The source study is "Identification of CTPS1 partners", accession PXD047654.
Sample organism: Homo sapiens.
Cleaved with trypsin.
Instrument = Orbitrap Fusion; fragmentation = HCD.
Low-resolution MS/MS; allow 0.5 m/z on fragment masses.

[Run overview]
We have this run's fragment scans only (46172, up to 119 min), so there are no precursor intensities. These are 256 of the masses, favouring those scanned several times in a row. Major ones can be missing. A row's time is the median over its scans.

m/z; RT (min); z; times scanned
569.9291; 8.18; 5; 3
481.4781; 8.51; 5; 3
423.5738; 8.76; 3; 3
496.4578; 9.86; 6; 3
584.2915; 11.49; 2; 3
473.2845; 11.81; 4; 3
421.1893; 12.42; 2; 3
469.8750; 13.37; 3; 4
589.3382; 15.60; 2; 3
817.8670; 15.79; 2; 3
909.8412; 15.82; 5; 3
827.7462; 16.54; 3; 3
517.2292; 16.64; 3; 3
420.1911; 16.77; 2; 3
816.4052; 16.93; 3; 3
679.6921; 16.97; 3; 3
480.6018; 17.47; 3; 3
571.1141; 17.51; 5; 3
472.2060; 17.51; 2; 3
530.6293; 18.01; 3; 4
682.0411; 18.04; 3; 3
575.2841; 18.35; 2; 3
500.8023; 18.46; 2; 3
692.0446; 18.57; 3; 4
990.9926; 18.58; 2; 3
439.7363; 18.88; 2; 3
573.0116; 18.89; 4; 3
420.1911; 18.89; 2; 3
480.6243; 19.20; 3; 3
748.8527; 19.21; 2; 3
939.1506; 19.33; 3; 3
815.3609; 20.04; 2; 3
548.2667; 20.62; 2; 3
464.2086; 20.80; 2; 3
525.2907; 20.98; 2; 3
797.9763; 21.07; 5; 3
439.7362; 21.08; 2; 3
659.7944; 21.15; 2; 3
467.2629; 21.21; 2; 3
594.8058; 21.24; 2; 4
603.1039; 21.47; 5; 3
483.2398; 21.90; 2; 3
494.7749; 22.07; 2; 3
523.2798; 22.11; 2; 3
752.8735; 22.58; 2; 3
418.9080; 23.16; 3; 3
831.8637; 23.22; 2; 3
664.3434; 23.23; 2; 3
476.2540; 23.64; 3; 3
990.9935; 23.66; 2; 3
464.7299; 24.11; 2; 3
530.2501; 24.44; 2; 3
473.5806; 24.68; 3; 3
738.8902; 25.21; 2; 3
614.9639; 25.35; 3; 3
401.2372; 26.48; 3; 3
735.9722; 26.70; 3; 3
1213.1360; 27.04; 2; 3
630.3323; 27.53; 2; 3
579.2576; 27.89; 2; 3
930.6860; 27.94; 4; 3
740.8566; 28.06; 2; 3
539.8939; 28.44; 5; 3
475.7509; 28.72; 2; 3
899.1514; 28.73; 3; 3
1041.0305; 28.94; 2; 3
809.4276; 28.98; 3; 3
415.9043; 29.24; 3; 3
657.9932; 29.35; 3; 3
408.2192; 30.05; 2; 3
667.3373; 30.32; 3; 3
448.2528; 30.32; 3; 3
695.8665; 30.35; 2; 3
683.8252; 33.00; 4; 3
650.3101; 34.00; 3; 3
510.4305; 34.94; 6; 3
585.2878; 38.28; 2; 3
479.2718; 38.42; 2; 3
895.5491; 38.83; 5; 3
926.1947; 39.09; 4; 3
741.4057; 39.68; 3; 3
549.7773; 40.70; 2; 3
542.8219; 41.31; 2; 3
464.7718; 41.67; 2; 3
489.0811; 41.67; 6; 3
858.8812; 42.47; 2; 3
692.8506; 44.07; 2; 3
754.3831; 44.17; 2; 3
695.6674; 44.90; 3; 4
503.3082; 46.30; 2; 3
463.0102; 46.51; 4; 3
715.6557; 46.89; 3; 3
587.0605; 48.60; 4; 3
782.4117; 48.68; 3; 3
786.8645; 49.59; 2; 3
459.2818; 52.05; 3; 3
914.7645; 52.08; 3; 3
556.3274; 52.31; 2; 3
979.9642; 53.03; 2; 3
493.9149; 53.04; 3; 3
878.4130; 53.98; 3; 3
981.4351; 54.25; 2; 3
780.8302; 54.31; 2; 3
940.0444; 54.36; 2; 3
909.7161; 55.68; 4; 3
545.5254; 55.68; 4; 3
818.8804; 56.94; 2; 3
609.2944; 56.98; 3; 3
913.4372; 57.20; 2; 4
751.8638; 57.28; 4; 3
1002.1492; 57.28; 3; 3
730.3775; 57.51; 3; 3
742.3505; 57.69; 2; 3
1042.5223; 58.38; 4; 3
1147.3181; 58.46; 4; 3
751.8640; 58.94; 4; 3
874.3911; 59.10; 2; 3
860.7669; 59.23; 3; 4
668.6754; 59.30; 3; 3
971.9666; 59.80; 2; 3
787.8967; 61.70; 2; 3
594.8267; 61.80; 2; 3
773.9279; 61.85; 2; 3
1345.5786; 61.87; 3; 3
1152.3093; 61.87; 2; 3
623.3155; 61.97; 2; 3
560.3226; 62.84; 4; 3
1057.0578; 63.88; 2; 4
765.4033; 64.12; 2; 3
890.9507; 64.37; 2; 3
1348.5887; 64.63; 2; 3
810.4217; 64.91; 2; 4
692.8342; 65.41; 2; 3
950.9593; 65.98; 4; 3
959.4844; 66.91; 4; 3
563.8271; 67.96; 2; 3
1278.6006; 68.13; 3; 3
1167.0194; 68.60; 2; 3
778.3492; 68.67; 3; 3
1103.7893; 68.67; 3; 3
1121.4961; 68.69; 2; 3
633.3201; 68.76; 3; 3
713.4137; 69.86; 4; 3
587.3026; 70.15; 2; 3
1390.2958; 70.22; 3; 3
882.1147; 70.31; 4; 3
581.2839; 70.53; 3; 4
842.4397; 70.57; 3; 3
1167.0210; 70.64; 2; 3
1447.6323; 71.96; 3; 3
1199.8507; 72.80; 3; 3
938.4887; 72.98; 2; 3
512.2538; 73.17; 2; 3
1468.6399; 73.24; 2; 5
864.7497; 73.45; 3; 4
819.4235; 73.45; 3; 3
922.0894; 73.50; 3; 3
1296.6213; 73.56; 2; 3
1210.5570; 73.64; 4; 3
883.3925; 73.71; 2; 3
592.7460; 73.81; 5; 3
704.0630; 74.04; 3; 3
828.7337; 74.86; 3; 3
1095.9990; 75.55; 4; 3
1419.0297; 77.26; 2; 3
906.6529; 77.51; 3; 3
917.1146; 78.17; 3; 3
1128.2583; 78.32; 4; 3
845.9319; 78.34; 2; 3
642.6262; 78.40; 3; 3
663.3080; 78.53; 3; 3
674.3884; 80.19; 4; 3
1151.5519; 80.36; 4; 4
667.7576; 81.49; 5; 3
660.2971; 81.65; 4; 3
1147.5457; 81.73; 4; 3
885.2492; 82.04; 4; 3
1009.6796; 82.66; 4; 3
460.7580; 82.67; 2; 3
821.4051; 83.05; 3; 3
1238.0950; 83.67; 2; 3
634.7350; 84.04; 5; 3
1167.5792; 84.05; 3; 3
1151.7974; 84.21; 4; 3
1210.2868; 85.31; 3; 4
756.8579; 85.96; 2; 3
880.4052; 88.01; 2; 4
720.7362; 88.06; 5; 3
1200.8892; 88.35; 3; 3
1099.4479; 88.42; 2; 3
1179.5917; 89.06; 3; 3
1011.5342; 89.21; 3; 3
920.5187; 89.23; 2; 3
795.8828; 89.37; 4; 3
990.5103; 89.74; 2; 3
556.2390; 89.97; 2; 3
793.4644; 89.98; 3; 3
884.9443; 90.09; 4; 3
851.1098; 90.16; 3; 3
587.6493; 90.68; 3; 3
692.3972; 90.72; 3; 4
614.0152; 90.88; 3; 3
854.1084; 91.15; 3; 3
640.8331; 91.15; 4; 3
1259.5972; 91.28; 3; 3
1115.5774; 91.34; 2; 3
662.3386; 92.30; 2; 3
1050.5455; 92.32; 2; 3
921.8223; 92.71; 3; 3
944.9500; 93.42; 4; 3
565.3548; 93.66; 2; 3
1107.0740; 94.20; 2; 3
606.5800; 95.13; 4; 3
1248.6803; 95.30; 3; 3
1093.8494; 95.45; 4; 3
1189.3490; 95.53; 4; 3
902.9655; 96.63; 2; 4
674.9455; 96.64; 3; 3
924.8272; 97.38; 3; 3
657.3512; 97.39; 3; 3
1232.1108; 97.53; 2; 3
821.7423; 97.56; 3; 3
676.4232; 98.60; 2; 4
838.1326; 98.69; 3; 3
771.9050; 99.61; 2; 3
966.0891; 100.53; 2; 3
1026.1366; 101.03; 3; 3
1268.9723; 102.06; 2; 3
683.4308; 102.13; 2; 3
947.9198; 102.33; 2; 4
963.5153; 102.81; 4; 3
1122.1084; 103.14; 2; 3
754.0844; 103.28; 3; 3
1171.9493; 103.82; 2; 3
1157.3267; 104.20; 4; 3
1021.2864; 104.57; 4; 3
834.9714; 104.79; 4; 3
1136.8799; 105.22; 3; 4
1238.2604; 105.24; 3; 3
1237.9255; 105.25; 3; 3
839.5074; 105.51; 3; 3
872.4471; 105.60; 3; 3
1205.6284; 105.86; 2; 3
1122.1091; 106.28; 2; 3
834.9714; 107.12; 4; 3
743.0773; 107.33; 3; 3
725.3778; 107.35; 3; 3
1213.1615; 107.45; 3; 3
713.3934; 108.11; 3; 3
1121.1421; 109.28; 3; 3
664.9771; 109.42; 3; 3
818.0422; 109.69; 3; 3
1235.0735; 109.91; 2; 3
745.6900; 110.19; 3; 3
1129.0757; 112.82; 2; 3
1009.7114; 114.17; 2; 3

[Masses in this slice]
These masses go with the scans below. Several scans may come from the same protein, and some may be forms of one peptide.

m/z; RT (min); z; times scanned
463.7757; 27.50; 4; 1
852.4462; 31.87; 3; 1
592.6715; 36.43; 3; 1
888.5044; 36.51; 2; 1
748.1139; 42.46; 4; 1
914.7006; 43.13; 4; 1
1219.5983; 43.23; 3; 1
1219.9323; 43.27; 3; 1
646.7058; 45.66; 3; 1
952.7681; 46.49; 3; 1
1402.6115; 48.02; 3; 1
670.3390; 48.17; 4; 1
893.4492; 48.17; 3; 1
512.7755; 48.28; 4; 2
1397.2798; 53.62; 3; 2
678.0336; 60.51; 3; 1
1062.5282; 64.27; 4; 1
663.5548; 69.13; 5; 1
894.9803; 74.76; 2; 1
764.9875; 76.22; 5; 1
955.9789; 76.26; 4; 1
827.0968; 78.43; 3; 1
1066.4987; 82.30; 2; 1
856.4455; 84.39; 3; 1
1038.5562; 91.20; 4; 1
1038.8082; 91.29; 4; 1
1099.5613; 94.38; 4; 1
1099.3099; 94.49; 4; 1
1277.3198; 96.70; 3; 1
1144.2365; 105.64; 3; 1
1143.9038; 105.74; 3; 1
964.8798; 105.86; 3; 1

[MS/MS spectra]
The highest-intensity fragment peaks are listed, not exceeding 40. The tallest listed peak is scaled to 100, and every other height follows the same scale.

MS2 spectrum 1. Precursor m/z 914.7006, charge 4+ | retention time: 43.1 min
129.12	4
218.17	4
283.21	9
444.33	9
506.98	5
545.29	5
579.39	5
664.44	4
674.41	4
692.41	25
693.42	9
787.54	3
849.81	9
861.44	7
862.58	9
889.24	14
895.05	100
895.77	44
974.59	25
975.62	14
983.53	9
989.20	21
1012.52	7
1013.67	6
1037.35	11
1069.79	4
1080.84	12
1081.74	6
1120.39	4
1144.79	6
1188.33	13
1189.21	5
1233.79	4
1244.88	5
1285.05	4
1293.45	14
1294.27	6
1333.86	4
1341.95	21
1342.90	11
Likeliest peptide: TGKEYIPGQPPLSQSSDSSPTRNSEPAGLETPEAK
Probability correct: 90%
Also possible: none close
From: Bifunctional glutamate/proline--tRNA ligase (EPRS1, P07814)
Peak assignments: 895.05: y26+++, 974.59: b9+, 692.41: b6+, 1341.95: y26++, 989.20: y29+++ or b29-H2O+++, 1293.45: y25++, 975.62: b9+ 13C, 1188.33: y23++, 1080.84: y21++, 1037.35: y20++, 693.42: b6+ 13C, 862.58: y25+++, 444.33: y4+, 1012.52: y10+, 1144.79: y22++, 545.29: y5+, 1244.88: y24++, 506.98: y10++, 579.39: b5+, 218.17: y2+, 664.44: a6+, 129.12: y1-H2O+, 787.54: y7+

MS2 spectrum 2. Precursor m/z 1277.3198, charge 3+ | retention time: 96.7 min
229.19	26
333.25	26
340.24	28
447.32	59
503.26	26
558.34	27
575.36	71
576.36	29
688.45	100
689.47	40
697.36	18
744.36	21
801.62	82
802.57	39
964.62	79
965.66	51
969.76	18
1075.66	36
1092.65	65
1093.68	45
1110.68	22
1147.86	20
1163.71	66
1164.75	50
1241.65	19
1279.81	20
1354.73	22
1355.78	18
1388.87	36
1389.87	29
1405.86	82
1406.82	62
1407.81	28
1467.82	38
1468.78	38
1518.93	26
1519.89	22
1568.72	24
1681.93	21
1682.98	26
Likeliest peptide: IDEPLEGSEDRIITITGTQDQIQNAQYLLQNSVK
Probability correct: 99%
Also possible: none close
From: Heterogeneous nuclear ribonucleoprotein K (HNRNPK, P61978)
Peak assignments: 688.45: y6+, 1405.86: y12+, 801.62: y7+, 964.62: y8+, 575.36: y5+, 1163.71: y10+, 1092.65: y9+, 1406.82: y12+ 13C, 447.32: y4+, 965.66: y8+ 13C, 1164.75: y10+ 13C, 1093.68: y9+ 13C, 689.47: y6+ 13C, 802.57: y7+ 13C, 1467.82: b13+, 1468.78: b13+ 13C, 576.36: y5+ 13C, 340.24: b3-H2O+, 558.34: y5-NH3+, 1682.98: b15+ 13C, 229.19: b2+, 333.25: y3+, 1518.93: y13+, 1568.72: b14+, 1519.89: y13+ 13C, 1354.73: b12+, 1681.93: b15+, 1147.86: b21-H2O++, 1241.65: b11+, 1355.78: b12+ 13C, 697.36: b6+

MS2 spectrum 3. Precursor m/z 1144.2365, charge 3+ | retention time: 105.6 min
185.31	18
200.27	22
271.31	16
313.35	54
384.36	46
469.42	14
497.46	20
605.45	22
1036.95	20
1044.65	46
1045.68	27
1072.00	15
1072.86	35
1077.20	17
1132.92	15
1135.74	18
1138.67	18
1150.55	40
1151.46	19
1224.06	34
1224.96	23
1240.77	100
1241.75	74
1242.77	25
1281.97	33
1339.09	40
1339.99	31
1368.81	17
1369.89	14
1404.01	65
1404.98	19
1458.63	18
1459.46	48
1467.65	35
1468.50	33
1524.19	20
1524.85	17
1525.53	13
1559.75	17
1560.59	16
Likeliest peptide: LAQALQEDDFGVAWVEAFAKPVPQ[+0.9840]VDEAETR
Probability correct: 35%
Also possible: LAQALQEDDFGVAWVEAFAKPVPQVDEAETR via the M+1 peak, probability 5%
From: Something about silencing protein 10 (UTP3, Q9NQZ2), if the peptide is right
Peak assignments (best match): 1241.75: y11+, 1404.01: y25++, 313.35: b3+, 384.36: b4+, 1150.55: y21++, 1339.09: y24++, 1467.65: y26++, 1072.86: y19++, 1224.06: y22++, 1281.97: y23++, 1242.77: y11+ 13C, 605.45: y5+, 1524.19: y27++, 497.46: b5+, 1036.95: y18++, 1138.67: parent-H2O+++, 185.31: b2+, 1559.75: y28++, 469.42: a5+

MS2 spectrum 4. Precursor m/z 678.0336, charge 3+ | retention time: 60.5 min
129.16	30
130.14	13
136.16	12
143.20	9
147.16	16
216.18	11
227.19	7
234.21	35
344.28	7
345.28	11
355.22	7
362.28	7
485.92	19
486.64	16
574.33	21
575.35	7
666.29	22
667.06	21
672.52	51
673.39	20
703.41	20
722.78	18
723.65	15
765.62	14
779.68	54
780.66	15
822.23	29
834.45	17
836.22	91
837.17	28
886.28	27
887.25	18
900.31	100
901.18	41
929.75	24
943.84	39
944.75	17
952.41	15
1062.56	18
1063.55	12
Likeliest peptide: SRNTDEMVELRILLQSK
Probability correct: 99%
Also possible: none close
From: Heterogeneous nuclear ribonucleoprotein K (HNRNPK, P61978)
Peak assignments: 900.31: b15++, 836.22: b14++, 779.68: b13++, 943.84: b16++, 234.21: y2+, 129.16: y1-H2O+, 886.28: y15-H2O++, 666.29: b11++, 574.33: b5+, 703.41: b6+, 485.92: y8++, 722.78: b12++, 1062.56: b9+, 834.45: b7+, 147.16: y1+, 1063.55: b9+ 13C, 216.18: a2+ or y2-H2O+, 345.28: y3-NH3+, 362.28: y3+, 344.28: y3-H2O+, 227.19: b2-NH3+, 575.35: b5+ 13C

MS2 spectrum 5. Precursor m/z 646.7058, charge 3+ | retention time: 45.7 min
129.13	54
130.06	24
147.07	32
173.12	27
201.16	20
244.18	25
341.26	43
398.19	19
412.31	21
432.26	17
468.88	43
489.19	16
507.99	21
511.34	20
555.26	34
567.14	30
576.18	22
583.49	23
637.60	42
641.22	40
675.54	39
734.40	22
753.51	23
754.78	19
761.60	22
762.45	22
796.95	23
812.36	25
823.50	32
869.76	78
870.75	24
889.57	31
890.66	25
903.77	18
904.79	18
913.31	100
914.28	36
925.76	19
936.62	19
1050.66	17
Likeliest peptide: LSSEIRHLLTLKDDAVK
Probability correct: 99%
Also possible: none close
From: Something about silencing protein 10 (UTP3, Q9NQZ2)
Peak assignments: 913.31: y16++, 869.76: y15++, 129.13: y1-H2O+, 468.88: b8++, 675.54: y6+, 823.50: b7+, 147.07: y1+, 889.57: y8+, 567.14: b10-H2O++, 173.12: a2+, 576.18: b10++, 761.60: y13++, 412.31: b7++, 201.16: b2+, 936.62: b8+, 432.26: y4+

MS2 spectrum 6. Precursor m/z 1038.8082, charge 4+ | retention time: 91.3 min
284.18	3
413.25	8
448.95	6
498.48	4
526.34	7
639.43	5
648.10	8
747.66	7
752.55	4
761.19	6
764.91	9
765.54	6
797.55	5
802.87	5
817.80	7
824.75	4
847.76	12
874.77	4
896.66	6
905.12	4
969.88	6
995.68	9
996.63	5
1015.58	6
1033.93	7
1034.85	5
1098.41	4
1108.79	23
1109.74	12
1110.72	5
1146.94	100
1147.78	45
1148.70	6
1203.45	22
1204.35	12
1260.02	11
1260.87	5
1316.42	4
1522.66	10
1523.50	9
Likeliest peptide: AARTVLGQVVLPGEELLLPEQEDAEGPGGAVERPLSLN[+0.9840]AR
Probability correct: 50%
Also possible: AARTVLGQVVLPGEELLLPEQEDAEGPGGAVERPLSLNAR via the M+1 peak, probability 30%; AARTVLGQVVLPGEELLLPEQ[+0.9840]EDAEGPGGAVERPLSLNAR, probability 10%
From: Exosome complex component RRP40 (EXOSC3, Q9NQT5)
Peak assignments (best match): 1146.94: y22++, 1108.79: b11+, 1203.45: y23++, 1109.74: b11+ 13C, 1260.02: y24++, 1522.66: y29++, 995.68: b10+, 817.80: b16++, 896.66: b9+, 448.95: b9++, 761.19: b15++, 996.63: b10+ 13C, 797.55: b8+, 802.87: y23+++, 498.48: b10++

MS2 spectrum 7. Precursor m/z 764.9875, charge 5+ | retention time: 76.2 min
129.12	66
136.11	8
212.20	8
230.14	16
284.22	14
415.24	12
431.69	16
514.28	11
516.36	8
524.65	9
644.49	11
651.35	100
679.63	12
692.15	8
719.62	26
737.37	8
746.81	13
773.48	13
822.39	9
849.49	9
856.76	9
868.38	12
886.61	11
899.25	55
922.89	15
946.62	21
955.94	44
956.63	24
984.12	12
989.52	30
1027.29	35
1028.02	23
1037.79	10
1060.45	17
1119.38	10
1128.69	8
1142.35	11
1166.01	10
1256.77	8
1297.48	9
Likeliest peptide: TKPADMVIEAYGHGQRTFGENYVQELLEKASNPK
Probability correct: 90%
Also possible: none close
From: Pyridoxal phosphate homeostasis protein (PLPBP, O94903)
Peak assignments: 129.12: y1-H2O+, 1027.29: y27+++, 989.52: y26+++, 946.62: y25+++, 230.14: b2+, 922.89: y24+++, 773.48: y7+, 868.38: y23+++, 1142.35: y30+++, 886.61: y8+, 644.49: y6+, 1166.01: y31+++, 849.49: y22+++, 516.36: y5+, 1256.77: y11+, 212.20: b2-H2O+, 136.11: immonium Y, 1128.69: y10+

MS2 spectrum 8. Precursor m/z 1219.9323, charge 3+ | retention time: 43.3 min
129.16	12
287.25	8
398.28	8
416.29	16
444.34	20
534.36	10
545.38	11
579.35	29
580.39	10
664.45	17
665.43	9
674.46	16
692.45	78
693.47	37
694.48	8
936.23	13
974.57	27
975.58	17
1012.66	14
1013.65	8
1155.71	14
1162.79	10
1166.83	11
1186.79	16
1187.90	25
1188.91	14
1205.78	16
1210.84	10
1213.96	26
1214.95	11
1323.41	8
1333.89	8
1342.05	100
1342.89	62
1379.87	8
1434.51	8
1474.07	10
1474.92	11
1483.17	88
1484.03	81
Likeliest peptide: TGKEYIPGQPPLSQSSDSSPTRNSEPAGLETPEAK via the M+2 peak
Probability correct: 85%
Also possible: none close
From: Bifunctional glutamate/proline--tRNA ligase (EPRS1, P07814)
Peak assignments: 1342.05: y26++, 1483.17: y29++, 692.45: b6+, 693.47: b6+ 13C, 579.35: b5+, 974.57: b9+, 1187.90: y23++, 444.34: y4+, 664.45: a6+, 975.58: b9+ 13C, 416.29: b4+, 674.46: y6+, 1205.78: b23-H2O++, 1012.66: y10+, 936.23: y18++, 129.16: y1-H2O+, 545.38: y5+, 1166.83: y33+++, 580.39: b5+ 13C, 398.28: b4-H2O+, 1013.65: y10+ 13C, 1434.51: y28++, 287.25: b3+

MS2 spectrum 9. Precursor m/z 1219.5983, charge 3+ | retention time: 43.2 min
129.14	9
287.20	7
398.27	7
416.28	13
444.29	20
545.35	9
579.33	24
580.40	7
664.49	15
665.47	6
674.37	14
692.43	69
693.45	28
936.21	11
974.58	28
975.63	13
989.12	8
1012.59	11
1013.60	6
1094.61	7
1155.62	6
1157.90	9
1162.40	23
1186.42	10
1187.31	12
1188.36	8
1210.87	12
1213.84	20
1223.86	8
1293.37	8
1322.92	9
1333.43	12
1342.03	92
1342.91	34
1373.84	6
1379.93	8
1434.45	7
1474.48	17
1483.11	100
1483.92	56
Likeliest peptide: TGKEYIPGQPPLSQSSDSSPTRNSEPAGLETPEAK via the M+1 peak
Probability correct: 85%
Also possible: none close
From: Bifunctional glutamate/proline--tRNA ligase (EPRS1, P07814)
Peak assignments: 1483.11: y29++, 1342.03: y26++, 692.43: b6+, 974.58: b9+, 693.45: b6+ 13C, 579.33: b5+, 444.29: y4+, 664.49: a6+, 674.37: y6+, 975.63: b9+ 13C, 416.28: b4+, 936.21: y18++, 1012.59: y10+, 129.14: y1-H2O+, 1157.90: b22++, 1322.92: b25++, 545.35: y5+, 989.12: y29+++ or b29-H2O+++, 1293.37: y25++, 398.27: b4-H2O+, 580.40: b5+ 13C, 287.20: b3+, 1434.45: y28++, 1013.60: y10+ 13C

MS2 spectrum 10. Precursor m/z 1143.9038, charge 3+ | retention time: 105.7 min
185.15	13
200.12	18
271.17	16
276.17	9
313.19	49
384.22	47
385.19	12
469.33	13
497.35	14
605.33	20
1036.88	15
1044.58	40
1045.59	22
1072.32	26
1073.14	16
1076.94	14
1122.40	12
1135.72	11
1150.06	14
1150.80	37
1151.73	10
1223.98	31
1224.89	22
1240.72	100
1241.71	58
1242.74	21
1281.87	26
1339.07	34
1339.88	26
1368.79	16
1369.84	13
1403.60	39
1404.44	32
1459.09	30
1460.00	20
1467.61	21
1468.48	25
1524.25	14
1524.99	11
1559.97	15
Likeliest peptide: LAQALQEDDFGVAWVEAFAKPVPQVDEAETR
Probability correct: 99%
Also possible: none close
From: Something about silencing protein 10 (UTP3, Q9NQZ2)
Peak assignments: 1240.72: y11+, 1241.71: y11+ 13C, 313.19: b3+, 384.22: b4+, 1044.58: y9+, 1403.60: y25++, 1339.07: y24++, 1223.98: y22++, 1072.32: y19++, 1045.59: y9+ 13C, 1467.61: y26++, 605.33: y5+, 1368.79: y12+, 1036.88: y18++, 497.35: b5+, 1150.06: y21++, 469.33: a5+, 185.15: b2+, 1369.84: y12+ 13C, 385.19: b4+ 13C, 276.17: y2+

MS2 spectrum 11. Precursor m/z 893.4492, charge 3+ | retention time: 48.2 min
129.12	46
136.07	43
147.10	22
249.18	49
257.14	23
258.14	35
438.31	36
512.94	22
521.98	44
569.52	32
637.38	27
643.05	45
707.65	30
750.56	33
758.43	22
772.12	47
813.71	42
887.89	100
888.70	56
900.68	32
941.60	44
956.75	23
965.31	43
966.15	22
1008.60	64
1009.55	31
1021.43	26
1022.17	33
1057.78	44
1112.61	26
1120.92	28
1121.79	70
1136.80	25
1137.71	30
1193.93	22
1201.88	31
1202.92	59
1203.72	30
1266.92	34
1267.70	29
Likeliest peptide: YIEERLHTLEEEKEELAQYQK
Probability correct: 99%
Also possible: none close
From: Structural maintenance of chromosomes protein 3 (SMC3, Q9UQE7)
Peak assignments: 887.89: parent-H2O+++, 1008.60: y8+, 1202.92: b19++, 249.18: a2+, 772.12: b12++, 129.12: y1-H2O+, 643.05: b10++, 941.60: b7+, 521.98: b8++, 136.07: immonium Y, 965.31: b15++, 438.31: y3+, 1266.92: b20++, 750.56: y6+, 900.68: b14++, 1201.88: y19++, 1009.55: y8+ 13C, 707.65: b11++, 1120.92: b18++, 637.38: y5+, 1021.43: b16++, 1136.80: y9+, 257.14: y2-H2O+, 147.10: y1+, 758.43: y18+++, 512.94: b8-H2O++, 1193.93: b19-H2O++

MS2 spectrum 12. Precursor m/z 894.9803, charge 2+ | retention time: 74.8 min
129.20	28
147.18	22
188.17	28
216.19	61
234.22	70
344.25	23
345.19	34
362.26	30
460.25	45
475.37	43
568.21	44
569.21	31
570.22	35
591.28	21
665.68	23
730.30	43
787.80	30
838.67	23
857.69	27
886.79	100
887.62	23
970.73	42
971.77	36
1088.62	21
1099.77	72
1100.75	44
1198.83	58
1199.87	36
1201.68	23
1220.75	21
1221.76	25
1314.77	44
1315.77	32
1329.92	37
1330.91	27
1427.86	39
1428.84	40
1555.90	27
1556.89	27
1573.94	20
Against scan 4, the neutral mass is about 243.13 Da lighter. Recurring here: scan 4's y1+, y2+ and y3+. Shifted by that mass: that scan's b6+ to 460.25 (b4+ here), b7+ to 591.28 (b5+ here).
Likeliest peptide: NTDEMVELRILLQSK
Probability correct: 99%
Also possible: none close
From: Heterogeneous nuclear ribonucleoprotein K (HNRNPK, P61978)
Peak assignments: 1099.77: y9+, 234.22: y2+, 216.19: b2+, 1198.83: y10+, 460.25: b4+, 1100.75: y9+ 13C, 1314.77: b11+, 475.37: y4+, 730.30: y12++, 970.73: y8+, 1428.84: b12+ 13C, 1427.86: b12+, 1329.92: y11+, 1199.87: y10+ 13C, 1315.77: b11+ 13C, 787.80: y13++, 362.26: y3+, 129.20: y1-H2O+, 188.17: a2+, 1330.91: y11+ 13C, 1555.90: b13+, 857.69: y7+, 665.68: y11++, 344.25: y3-H2O+, 1201.68: b10+, 147.18: y1+, 1088.62: b9+, 591.28: b5+, 1573.94: y13+

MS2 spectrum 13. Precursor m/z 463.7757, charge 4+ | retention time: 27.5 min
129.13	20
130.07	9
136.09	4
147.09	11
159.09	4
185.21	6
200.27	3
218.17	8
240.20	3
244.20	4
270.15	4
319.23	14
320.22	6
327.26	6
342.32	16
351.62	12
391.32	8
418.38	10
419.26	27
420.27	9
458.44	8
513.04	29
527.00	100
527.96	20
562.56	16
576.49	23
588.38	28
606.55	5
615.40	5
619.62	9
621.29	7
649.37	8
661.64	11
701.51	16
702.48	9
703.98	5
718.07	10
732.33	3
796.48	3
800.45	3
Likeliest peptide: RYVPVKGDHVIGIVTAK
Probability correct: 99%
Also possible: none close
From: Exosome complex component RRP40 (EXOSC3, Q9NQT5)
Peak assignments: 527.00: y10++ or b9++, 588.38: y6+, 419.26: b3+, 576.49: b10++, 129.13: a1+ or y1-H2O+, 701.51: y7+, 319.23: y3+, 147.09: y1+, 661.64: b12++, 418.38: y4+, 718.07: b13++, 420.27: b3+ 13C, 619.62: y12++, 702.48: y7+ 13C, 218.17: y2+, 458.44: b8++, 391.32: a3+, 320.22: b2+, 615.40: b5+, 136.09: immonium Y

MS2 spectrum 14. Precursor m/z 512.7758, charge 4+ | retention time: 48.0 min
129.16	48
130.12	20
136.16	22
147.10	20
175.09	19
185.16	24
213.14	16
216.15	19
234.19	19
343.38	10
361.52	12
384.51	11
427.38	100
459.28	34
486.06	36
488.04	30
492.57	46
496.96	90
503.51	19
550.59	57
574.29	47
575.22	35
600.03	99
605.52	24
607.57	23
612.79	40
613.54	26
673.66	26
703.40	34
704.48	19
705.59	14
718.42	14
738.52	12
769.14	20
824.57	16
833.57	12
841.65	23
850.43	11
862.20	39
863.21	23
Relative to scan 4, this peptide measures about 16.00 Da heavier. Shared peaks include scan 4's b5+, b6+, y1+, y2+ and y8++. Shifted by that mass: scan 4's b7+ to 850.43.
Likeliest peptide: SRNTDEM[+15.9949]VELRILLQSK
Probability correct: 99%
Also possible: none close
From: Heterogeneous nuclear ribonucleoprotein K (HNRNPK, P61978)
Peak assignments: 600.03: y10++, 550.59: y9++, 129.16: y1-H2O+, 574.29: b5+, 492.57: y12+++, 486.06: y8++, 459.28: b4+, 703.40: b6+, 673.66: y11++, 147.10: y1+, 704.48: b6+ 13C, 216.15: a2+ or y2-H2O+, 234.19: y2+, 850.43: b7+

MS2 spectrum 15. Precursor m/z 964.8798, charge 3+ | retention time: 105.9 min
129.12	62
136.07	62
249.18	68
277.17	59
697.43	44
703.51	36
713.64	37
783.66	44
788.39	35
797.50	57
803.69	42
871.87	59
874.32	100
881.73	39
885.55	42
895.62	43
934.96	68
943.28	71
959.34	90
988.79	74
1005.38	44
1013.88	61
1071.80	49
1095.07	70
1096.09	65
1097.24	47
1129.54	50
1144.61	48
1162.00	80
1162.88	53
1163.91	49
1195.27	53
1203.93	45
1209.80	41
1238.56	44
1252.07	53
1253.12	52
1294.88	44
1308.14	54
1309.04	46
Likeliest peptide: unidentified

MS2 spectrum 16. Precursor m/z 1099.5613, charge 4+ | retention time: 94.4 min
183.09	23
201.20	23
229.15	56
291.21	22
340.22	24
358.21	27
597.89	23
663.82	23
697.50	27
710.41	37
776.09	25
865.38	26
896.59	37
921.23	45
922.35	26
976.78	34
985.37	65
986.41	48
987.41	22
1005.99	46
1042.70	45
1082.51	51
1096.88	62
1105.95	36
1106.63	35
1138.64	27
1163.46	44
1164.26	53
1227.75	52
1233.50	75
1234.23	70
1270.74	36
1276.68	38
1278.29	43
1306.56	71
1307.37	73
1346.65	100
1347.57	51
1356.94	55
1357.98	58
Likeliest peptide: IDEPLEGSEDRIITITGTQDQIQNAQYLLQNSVKQYSGK via the M+2 peak
Probability correct: 70%
Also possible: IDEPLEGSEDRIITITGTQDQIQN[+0.9840]AQYLLQNSVKQYSGK via the M+1 peak, probability 10%
From: Heterogeneous nuclear ribonucleoprotein K (HNRNPK, P61978), if the peptide is right
Peak assignments (best match): 1306.56: y23++, 229.15: b2+, 1356.94: y24++, 1163.46: y20++, 896.59: y8+, 710.41: y6+, 1105.95: y19++, 1138.64: y10+, 697.50: b6+, 358.21: b3+, 865.38: y23-H2O+++, 776.09: y20+++ or b14-H2O++, 340.22: b3-H2O+, 201.20: a2+, 291.21: y3+

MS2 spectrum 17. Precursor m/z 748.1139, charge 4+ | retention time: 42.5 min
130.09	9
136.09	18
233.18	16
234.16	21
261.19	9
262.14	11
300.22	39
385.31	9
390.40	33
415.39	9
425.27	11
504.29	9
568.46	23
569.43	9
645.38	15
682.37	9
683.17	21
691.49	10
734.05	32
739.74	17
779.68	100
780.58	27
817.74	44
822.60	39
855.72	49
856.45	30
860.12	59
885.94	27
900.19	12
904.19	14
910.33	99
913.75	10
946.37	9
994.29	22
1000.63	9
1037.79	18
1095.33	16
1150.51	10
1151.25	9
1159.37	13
Likeliest peptide: ADLIPYQDSPEGPDHSSASSGVPNPPKAR
Probability correct: 90%
Also possible: none close
From: General transcription factor 3C polypeptide 2 (GTF3C2, Q8WUA4)
Peak assignments: 779.68: y7+, 860.12: y25+++, 300.22: b3+, 390.40: y7++, 780.58: y7+ 13C, 568.46: y5+, 994.29: y20++, 1037.79: y21++, 136.09: immonium Y, 1095.33: y22++, 645.38: a6+, 1159.37: y23++, 682.37: y6+, 569.43: y5+ 13C, 385.31: a4+

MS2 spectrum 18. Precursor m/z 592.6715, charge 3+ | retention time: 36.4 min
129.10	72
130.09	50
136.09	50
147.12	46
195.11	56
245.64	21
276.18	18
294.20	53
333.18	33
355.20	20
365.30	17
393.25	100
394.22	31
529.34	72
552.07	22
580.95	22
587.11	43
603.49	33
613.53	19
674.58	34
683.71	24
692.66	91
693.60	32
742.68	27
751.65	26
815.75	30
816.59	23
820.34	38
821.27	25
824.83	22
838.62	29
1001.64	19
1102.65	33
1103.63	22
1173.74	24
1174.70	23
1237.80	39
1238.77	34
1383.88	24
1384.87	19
Likeliest peptide: HGVVPLATYMRIYKK
Probability correct: 99%
Also possible: none close
From: Large ribosomal subunit protein eL21 (RPL21, P46778)
Peak assignments: 393.25: b4+, 692.66: y11++, 129.10: y1-H2O+, 195.11: b2+, 294.20: b3+, 136.09: immonium Y, 147.12: y1+, 820.34: y14++, 674.58: b7+, 1102.65: y8+, 603.49: b6+, 394.22: b4+ 13C, 815.75: b14++, 838.62: y6+, 751.65: b13++, 1383.88: y11+, 1173.74: y9+, 1103.63: y8+ 13C, 552.07: y8++, 245.64: b5++, 1001.64: y7+, 1384.87: y11+ 13C, 613.53: b11++, 276.18: b3-H2O+ or y4++, 365.30: a4+

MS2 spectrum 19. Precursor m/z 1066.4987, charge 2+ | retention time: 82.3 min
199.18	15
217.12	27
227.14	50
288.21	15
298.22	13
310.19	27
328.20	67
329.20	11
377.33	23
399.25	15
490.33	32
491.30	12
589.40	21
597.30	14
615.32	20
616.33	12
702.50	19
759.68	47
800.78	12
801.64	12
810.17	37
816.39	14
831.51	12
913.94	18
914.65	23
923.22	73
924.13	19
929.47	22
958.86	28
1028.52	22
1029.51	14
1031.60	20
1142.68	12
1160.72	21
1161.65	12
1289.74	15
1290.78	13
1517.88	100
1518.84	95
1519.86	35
Likeliest peptide: SEAPETPMEEEAELVLTEK
Probability correct: 99%
Also possible: none close
From: RRP12-like protein (RRP12, Q5JTH9)
Peak assignments: 1517.88: y13+, 1518.84: y13+ 13C, 923.22: y16++, 759.68: y13++, 810.17: y14++, 490.33: y4+, 958.86: y17++, 217.12: b2+, 377.33: y3+, 1160.72: y10+, 589.40: y5+, 1031.60: y9+, 615.32: b6+, 702.50: y6+, 288.21: b3+, 199.18: b2-H2O+, 1289.74: y11+, 597.30: b6-H2O+, 1290.78: y11+ 13C, 491.30: y4+ 13C, 831.51: y7+, 1161.65: y10+ 13C, 1142.68: y10-H2O+

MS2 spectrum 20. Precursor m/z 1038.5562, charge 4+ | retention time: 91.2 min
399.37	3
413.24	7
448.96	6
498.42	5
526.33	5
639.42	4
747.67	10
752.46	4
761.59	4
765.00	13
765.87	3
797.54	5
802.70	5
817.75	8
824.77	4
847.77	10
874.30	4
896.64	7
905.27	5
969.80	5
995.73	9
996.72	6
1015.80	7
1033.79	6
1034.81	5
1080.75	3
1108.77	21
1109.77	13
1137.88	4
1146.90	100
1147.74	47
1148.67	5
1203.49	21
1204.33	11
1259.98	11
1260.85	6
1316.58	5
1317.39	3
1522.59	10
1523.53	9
Likeliest peptide: AARTVLGQVVLPGEELLLPEQEDAEGPGGAVERPLSLNAR
Probability correct: 90%
Also possible: none close
From: Exosome complex component RRP40 (EXOSC3, Q9NQT5)
Peak assignments: 1146.90: y22++, 1108.77: b11+, 1203.49: y23++, 1109.77: b11+ 13C, 765.00: y22+++, 1259.98: y24++, 847.77: y17++, 1522.59: y29++, 747.67: y15++, 995.73: b10+, 817.75: b16++, 896.64: b9+, 1033.79: y20++, 448.96: b9++, 996.72: b10+ 13C, 905.27: y18++, 498.42: b10++, 1316.58: y25++, 797.54: b8+, 802.70: y23+++, 969.80: y19++, 752.46: y7-H2O+, 874.30: b17++, 399.37: b8++

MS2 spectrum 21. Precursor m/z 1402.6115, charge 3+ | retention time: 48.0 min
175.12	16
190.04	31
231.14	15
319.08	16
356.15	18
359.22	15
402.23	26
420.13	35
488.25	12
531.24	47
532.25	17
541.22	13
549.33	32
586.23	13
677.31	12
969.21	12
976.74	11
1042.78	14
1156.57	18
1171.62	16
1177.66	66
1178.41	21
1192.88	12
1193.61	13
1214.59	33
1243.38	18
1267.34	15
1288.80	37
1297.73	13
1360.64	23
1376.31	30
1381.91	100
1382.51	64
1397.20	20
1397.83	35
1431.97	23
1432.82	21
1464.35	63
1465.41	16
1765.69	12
Likeliest peptide: [+42.0106]-M[+15.9949]ETEQPEETFPNTETNGEFGKRPAEDM[+15.9949]EEEQAFKR
Probability correct: 90%
Also possible: none close
From: Heterogeneous nuclear ribonucleoprotein K (HNRNPK, P61978)
Peak assignments: 1177.66: y30+++, 531.24: b4-H2O+, 420.13: b3+, 549.33: b4+, 190.04: b1+, 402.23: b3-H2O+, 1360.64: b11-NH3+, 1243.38: y21++, 532.25: b4-H2O+ 13C, 175.12: y1+, 319.08: b2+, 1042.78: y17++, 1192.88: y20++, 1765.69: y30++, 969.21: y16++ or b16++, 677.31: b5+

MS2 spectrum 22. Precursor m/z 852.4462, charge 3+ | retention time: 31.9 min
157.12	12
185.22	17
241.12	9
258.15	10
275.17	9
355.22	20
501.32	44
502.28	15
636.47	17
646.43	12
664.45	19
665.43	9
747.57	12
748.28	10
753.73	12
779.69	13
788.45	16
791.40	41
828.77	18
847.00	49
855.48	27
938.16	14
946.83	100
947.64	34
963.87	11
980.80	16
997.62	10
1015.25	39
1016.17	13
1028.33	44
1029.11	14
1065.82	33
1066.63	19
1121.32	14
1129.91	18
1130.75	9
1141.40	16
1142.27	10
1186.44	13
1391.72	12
Likeliest peptide: ALLQTHPEAQRAIEAAPQEPEQK
Probability correct: 90%
Also possible: none close
From: FLYWCH family member 2 (FLYWCH2, Q96CP2)
Peak assignments: 946.83: y17++, 1028.33: b19++, 501.32: y4+, 791.40: y21+++, 1015.25: y18++, 1065.82: y19++, 855.48: y7+, 664.45: b6+, 1129.91: y20++, 636.47: a6+, 185.22: b2+, 1141.40: b21++, 502.28: y4+ 13C, 1186.44: y21++, 646.43: b6-H2O+, 157.12: a2+, 753.73: y20+++, 963.87: b18++, 258.15: y2-NH3+, 997.62: y9+, 275.17: y2+, 665.43: b6+ 13C

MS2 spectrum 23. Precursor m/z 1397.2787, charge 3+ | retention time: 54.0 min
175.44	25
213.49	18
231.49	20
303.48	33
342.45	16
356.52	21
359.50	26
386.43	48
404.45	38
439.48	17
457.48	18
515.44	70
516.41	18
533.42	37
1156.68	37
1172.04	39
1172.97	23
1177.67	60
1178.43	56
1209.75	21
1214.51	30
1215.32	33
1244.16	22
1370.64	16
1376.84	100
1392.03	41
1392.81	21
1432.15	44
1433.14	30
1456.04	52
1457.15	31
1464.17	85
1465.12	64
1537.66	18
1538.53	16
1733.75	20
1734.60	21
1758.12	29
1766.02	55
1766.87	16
Relative to scan 21, this peptide measures about 16.00 Da lighter. The peaks in common include scan 21's y1+ and y30+++. Moved by the same mass: scan 21's b3+ to 404.45, b4+ to 533.42.
Likeliest peptide: [+42.0106]-METEQPEETFPNTETNGEFGKRPAEDM[+15.9949]EEEQAFKR
Probability correct: 60%
Also possible: none close
From: Heterogeneous nuclear ribonucleoprotein K (HNRNPK, P61978), if the peptide is right
Peak assignments: 515.44: b4-H2O+, 1177.67: y30+++, 386.43: b3-H2O+, 404.45: b3+, 533.42: b4+, 303.48: y2+, 175.44: y1+, 516.41: b4-H2O+ 13C, 1537.66: y26++

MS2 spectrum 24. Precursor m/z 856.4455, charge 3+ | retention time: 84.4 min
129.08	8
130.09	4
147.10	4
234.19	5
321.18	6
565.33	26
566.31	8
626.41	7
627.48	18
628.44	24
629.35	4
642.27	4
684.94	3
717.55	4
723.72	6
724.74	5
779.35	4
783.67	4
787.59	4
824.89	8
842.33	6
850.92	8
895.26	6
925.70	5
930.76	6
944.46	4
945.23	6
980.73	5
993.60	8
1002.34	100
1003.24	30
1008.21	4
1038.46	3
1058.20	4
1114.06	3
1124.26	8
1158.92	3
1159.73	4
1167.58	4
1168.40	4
Likeliest peptide: [-17.0265]-QVIIQGFRSYRDQTIVDPFSSK
Probability correct: 90%
Also possible: none close
From: Structural maintenance of chromosomes protein 3 (SMC3, Q9UQE7)
Peak assignments: 1002.34: b17++ or y17++, 565.33: y5+ or b5+, 129.08: y1-H2O+, 1124.26: b19++, 993.60: y9+, 895.26: b15++, 321.18: y3+, 925.70: b8+, 234.19: y2+, 944.46: b16++, 1167.58: b20++, 779.35: y7+, 147.10: y1+

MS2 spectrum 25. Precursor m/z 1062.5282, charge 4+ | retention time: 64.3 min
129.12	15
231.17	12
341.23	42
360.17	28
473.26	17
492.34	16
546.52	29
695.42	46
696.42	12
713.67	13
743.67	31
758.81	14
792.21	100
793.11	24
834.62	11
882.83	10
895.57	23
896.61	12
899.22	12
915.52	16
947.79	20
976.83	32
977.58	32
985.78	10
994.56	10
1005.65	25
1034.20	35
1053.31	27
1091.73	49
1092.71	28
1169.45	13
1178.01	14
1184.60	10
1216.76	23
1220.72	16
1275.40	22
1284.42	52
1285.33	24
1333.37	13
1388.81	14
Likeliest peptide: TEELKPQVEEKNLEELEEKS[+79.9663]TTPPPAEPVSLPQEPPK
Probability correct: 50%
Also possible: TEELKPQVEEKNLEELEEKSTT[+79.9663]PPPAEPVSLPQEPPK, probability 35%; TEELKPQVEEKNLEELEEKST[+79.9663]TPPPAEPVSLPQEPPK, probability 10%
From: Ras GTPase-activating protein-binding protein 2 (G3BP2, Q9UN86)
Peak assignments (best match): 792.21: y15++, 1284.42: b22-H3PO4++, 1091.73: y10+, 695.42: y6+, 341.23: y3+, 976.83: y18++, 743.67: y14++, 546.52: y10++, 360.17: b3+, 1092.71: y10+ 13C, 895.57: y8+, 473.26: b4+, 1220.72: y11+, 129.12: y1-H2O+, 1388.81: y13+, 713.67: b12++, 1333.37: b22++, 1169.45: y21++, 896.61: y8+ 13C, 696.42: y6+ 13C, 899.22: b15++, 231.17: b2+, 834.62: b14++, 994.56: y9+

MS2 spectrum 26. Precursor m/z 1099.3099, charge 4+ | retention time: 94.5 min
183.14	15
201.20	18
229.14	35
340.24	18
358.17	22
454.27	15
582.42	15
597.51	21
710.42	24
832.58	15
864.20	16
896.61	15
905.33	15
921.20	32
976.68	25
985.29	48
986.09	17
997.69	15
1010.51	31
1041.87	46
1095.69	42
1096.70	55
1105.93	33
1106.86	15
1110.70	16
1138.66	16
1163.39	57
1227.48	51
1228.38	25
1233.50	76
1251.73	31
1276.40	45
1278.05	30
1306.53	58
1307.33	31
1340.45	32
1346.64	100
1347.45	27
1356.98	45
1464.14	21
Likeliest peptide: IDEPLEGSEDRIITITGTQDQIQNAQYLLQNSVKQYSGK via the M+1 peak
Probability correct: 60%
Also possible: IDEPLEGSEDRIITITGTQDQIQN[+0.9840]AQYLLQNSVKQYSGK, probability 25%; IDEPLEGSEDRIITITGTQDQIQ[+0.9840]NAQYLLQNSVKQYSGK, probability 5%
From: Heterogeneous nuclear ribonucleoprotein K (HNRNPK, P61978)
Peak assignments (best match): 1306.53: y23++, 1163.39: y20++, 1096.70: y19-H2O++, 1227.48: y21++, 985.29: y17++, 1041.87: y18++, 1276.40: y34+++, 1356.98: y24++, 229.14: b2+, 1105.93: y19++, 921.20: y16++, 1010.51: y9+, 1251.73: y11+, 1278.05: y22++, 710.42: y6+, 358.17: b3+, 1464.14: y26++, 340.24: b3-H2O+, 201.20: a2+, 1138.66: y10+, 864.20: y15++, 832.58: b15-H2O++, 896.61: y8+, 582.42: y5+, 454.27: y4+

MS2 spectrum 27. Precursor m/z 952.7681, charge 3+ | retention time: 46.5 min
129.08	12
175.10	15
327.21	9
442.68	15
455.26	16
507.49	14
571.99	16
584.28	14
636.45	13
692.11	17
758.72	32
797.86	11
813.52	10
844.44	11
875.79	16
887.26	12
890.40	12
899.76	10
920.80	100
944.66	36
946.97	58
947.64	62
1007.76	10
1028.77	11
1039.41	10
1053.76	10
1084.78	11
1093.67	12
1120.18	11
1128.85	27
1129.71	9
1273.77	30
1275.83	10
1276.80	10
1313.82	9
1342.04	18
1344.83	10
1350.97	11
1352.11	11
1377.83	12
Likeliest peptide: [-17.0265]-QSQQEAEEEEREEEEEAQIIQRR
Probability correct: 90%
Also possible: none close
From: Something about silencing protein 10 (UTP3, Q9NQZ2)
Peak assignments: 946.97: parent-H2O+++, 758.72: y18+++, 1342.04: b22++, 692.11: y11-H2O++ or y16+++, 455.26: b4+, 571.99: y9++, 175.10: y1+, 584.28: b5+, 507.49: y8++, 636.45: y10++, 844.44: y20+++, 813.52: y6+, 327.21: b3+

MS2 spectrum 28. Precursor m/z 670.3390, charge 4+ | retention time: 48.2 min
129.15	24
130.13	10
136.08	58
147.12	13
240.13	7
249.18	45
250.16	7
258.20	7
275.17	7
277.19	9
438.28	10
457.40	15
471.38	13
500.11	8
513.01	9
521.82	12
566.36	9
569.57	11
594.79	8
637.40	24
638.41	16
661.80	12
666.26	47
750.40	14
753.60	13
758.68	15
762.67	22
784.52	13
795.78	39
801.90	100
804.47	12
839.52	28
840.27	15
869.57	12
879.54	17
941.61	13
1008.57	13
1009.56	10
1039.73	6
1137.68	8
Same neutral mass as scan 11, at another charge and at about the same time. Recurring here: that scan's b7+, b8++, y1+, y3+, y5+, y6+, y8+ and y18+++.
Likeliest peptide: YIEERLHTLEEEKEELAQYQK
Probability correct: 99%
Also possible: none close
From: Structural maintenance of chromosomes protein 3 (SMC3, Q9UQE7)
Peak assignments: 801.90: y19+++, 136.08: immonium Y, 666.26: parent-H2O++++, 249.18: a2+, 637.40: y5+, 129.15: y1-H2O+, 762.67: y12++, 879.54: y7+, 758.68: y18+++, 750.40: y6+, 753.60: y12-H2O++, 471.38: b7++, 941.61: b7+, 1008.57: y8+, 147.12: y1+, 521.82: b8++, 804.47: b6+, 869.57: y14++, 1009.56: y8+ 13C, 438.28: y3+, 566.36: y4+, 277.19: b2+, 258.20: y2-NH3+, 275.17: y2+

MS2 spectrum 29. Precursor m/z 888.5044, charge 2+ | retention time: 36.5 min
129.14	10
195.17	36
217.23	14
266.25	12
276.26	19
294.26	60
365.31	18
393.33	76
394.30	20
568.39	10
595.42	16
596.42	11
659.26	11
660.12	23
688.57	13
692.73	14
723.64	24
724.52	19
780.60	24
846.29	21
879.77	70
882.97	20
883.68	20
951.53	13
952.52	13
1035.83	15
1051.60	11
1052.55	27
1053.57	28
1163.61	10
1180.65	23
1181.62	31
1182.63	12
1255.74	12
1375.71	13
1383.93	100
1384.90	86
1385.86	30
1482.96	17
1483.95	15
Same neutral mass as scan 18, at another charge and at about the same time. The peaks in common include scan 18's b2+, b3+, b4+, y11+ and y11++.
Likeliest peptide: HGVVPLATYMRIYKK
Probability correct: 60%
Also possible: none close
From: Large ribosomal subunit protein eL21 (RPL21, P46778), if the peptide is right
Peak assignments: 1383.93: y11+, 1384.90: y11+ 13C, 393.33: b4+, 879.77: parent-H2O++, 294.26: b3+, 195.17: b2+, 394.30: b4+ 13C, 276.26: b3-H2O+, 365.31: a4+, 1482.96: y12+, 1483.95: y12+ 13C, 692.73: y11++, 266.25: a3+, 1051.60: b10-H2O+, 129.14: y1-H2O+

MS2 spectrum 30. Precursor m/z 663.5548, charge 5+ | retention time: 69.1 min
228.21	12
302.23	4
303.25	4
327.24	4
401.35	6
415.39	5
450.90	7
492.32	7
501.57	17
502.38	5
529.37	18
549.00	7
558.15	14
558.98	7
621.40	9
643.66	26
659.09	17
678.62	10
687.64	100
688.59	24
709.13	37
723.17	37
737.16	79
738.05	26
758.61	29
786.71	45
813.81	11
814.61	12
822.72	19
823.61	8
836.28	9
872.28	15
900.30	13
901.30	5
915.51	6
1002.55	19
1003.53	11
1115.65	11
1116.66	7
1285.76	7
Likeliest peptide: IRHVDAHATLSDGVVVQVMGLLSNSGQPERK
Probability correct: 99%
Also possible: none close
From: Ras GTPase-activating protein-binding protein 2 (G3BP2, Q9UN86)
Peak assignments: 687.64: b13++, 737.16: b14++, 786.71: b15++, 709.13: y13++, 758.61: y14++, 643.66: y12++, 822.72: y15++, 1002.55: y9+, 529.37: y4+, 501.57: b9++, 659.09: b12++, 872.28: y16++, 900.30: b17++, 1115.65: y10+, 1003.53: y9+ 13C, 836.28: b16++, 621.40: b5+, 1285.76: y12+, 1116.66: y10+ 13C, 450.90: b8++, 401.35: y7++, 915.51: y8+, 303.25: y2+

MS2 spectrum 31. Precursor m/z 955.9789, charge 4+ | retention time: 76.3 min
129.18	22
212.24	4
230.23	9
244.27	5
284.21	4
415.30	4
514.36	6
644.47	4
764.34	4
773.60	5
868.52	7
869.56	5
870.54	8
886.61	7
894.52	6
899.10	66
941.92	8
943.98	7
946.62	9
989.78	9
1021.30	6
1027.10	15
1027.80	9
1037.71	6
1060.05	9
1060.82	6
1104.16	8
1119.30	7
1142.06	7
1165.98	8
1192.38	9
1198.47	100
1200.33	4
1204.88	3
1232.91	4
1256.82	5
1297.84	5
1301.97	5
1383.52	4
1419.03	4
Same neutral mass as scan 7, at another charge and at about the same time. Shared peaks include that scan's b2+, y7+, y8+, y11+, y25+++, y27+++, y30+++ and y31+++.
Likeliest peptide: TKPADMVIEAYGHGQRTFGENYVQELLEKASNPK
Probability correct: 90%
Also possible: none close
From: Pyridoxal phosphate homeostasis protein (PLPBP, O94903)
Peak assignments: 129.18: y1-H2O+, 1027.10: y27+++, 1192.38: y32-H2O+++ or y32-NH3+++, 1060.05: b28+++ or y28+++, 946.62: y25+++, 230.23: b2+, 1165.98: y31+++, 941.92: b25+++, 1142.06: y30+++, 886.61: y8+, 773.60: y7+, 1256.82: y11+, 244.27: y2+, 1301.97: y23++, 1419.03: y25++, 212.24: b2-H2O+, 1383.52: y24++, 1204.88: y21++

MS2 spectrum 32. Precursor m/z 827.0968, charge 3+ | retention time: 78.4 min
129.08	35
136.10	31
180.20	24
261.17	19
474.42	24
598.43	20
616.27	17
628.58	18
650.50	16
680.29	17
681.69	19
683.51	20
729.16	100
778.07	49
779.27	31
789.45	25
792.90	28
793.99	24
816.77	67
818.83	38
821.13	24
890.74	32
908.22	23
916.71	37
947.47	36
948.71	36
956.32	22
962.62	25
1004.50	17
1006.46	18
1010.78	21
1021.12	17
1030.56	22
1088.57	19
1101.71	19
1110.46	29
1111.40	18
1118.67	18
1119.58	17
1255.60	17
Likeliest peptide: LM[+15.9949]ASTQPFKDIINNTSLAELEK
Probability correct: 90%
Also possible: none close
From: Poly(A)-specific ribonuclease PARN (PARN, O95453)
Peak assignments: 916.71: y16++, 129.08: y1-H2O+, 890.74: y8+, 1110.46: y20++, 789.45: y7+, 821.13: parent-H2O+++, 261.17: b2+, 681.69: b12++, 1118.67: y10+, 1004.50: y9+

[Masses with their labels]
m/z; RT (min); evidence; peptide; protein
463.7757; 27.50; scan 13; RYVPVKGDHVIGIVTAK; EXOSC3
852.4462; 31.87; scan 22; ALLQTHPEAQRAIEAAPQEPEQK; FLYWCH2
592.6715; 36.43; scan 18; HGVVPLATYMRIYKK; RPL21
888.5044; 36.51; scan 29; HGVVPLATYMRIYKK (uncertain); RPL21, if the peptide is right
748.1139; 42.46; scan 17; ADLIPYQDSPEGPDHSSASSGVPNPPKAR; GTF3C2
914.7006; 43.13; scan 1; TGKEYIPGQPPLSQSSDSSPTRNSEPAGLETPEAK; EPRS1
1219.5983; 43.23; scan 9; TGKEYIPGQPPLSQSSDSSPTRNSEPAGLETPEAK via the M+1 peak; EPRS1
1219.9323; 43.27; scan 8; TGKEYIPGQPPLSQSSDSSPTRNSEPAGLETPEAK via the M+2 peak; EPRS1
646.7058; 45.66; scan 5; LSSEIRHLLTLKDDAVK; UTP3
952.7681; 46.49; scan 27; [-17.0265]-QSQQEAEEEEREEEEEAQIIQRR; UTP3
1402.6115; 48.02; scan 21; [+42.0106]-M[+15.9949]ETEQPEETFPNTETNGEFGKRPAEDM[+15.9949]EEEQAFKR; HNRNPK
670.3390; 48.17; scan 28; YIEERLHTLEEEKEELAQYQK; SMC3
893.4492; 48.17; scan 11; YIEERLHTLEEEKEELAQYQK; SMC3
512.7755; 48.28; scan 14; SRNTDEM[+15.9949]VELRILLQSK; HNRNPK
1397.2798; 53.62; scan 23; [+42.0106]-METEQPEETFPNTETNGEFGKRPAEDM[+15.9949]EEEQAFKR (uncertain); HNRNPK, if the peptide is right
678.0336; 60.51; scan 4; SRNTDEMVELRILLQSK; HNRNPK
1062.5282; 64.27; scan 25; TEELKPQVEEKNLEELEEKS[+79.9663]TTPPPAEPVSLPQEPPK (site uncertain); G3BP2
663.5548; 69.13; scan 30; IRHVDAHATLSDGVVVQVMGLLSNSGQPERK; G3BP2
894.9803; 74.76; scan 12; NTDEMVELRILLQSK; HNRNPK
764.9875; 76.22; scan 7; TKPADMVIEAYGHGQRTFGENYVQELLEKASNPK; PLPBP
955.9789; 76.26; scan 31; TKPADMVIEAYGHGQRTFGENYVQELLEKASNPK; PLPBP
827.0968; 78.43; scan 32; LM[+15.9949]ASTQPFKDIINNTSLAELEK; PARN
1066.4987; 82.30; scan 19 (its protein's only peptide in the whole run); SEAPETPMEEEAELVLTEK; RRP12 (rests on one peptide)
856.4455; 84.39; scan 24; [-17.0265]-QVIIQGFRSYRDQTIVDPFSSK; SMC3
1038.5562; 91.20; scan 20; AARTVLGQVVLPGEELLLPEQEDAEGPGGAVERPLSLNAR; EXOSC3
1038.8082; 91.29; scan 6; AARTVLGQVVLPGEELLLPEQEDAEGPGGAVERPLSLN[+0.9840]AR (uncertain); EXOSC3
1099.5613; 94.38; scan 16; IDEPLEGSEDRIITITGTQDQIQNAQYLLQNSVKQYSGK via the M+2 peak (uncertain); HNRNPK, if the peptide is right
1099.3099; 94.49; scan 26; IDEPLEGSEDRIITITGTQDQIQNAQYLLQNSVKQYSGK via the M+1 peak (uncertain); HNRNPK
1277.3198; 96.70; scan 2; IDEPLEGSEDRIITITGTQDQIQNAQYLLQNSVK; HNRNPK
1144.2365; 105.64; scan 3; LAQALQEDDFGVAWVEAFAKPVPQ[+0.9840]VDEAETR (only a guess); UTP3, if the peptide is right
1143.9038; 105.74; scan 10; LAQALQEDDFGVAWVEAFAKPVPQVDEAETR; UTP3
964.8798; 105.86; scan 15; not assigned; -

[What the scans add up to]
- Scans 2, 4, 12, 14, 21 and 26: 5 peptides of Heterogeneous nuclear ribonucleoprotein K (HNRNPK, P61978). These scans cover residues 1-52 and 423-461 of its 463 residues. Scans 16 and 23 may belong here too.
- Scans 5, 10 and 27: 3 peptides of Something about silencing protein 10 (UTP3, Q9NQZ2). These scans cover residues 149-202 and 318-334 of its 479 residues. Scan 3 may belong here too.
- Scans 6, 13 and 20: 2 peptides of Exosome complex component RRP40 (EXOSC3, Q9NQT5). These scans cover residues 19-58 and 108-124 of its 275 residues.
- Scans 11, 24 and 28: 2 peptides of Structural maintenance of chromosomes protein 3 (SMC3, Q9UQE7). These scans cover residues 5-26 and 195-215 of its 1217 residues.
- Scans 25 and 30: 2 peptides of Ras GTPase-activating protein-binding protein 2 (G3BP2, Q9UN86). These scans cover residues 77-107 and 206-242 of its 482 residues.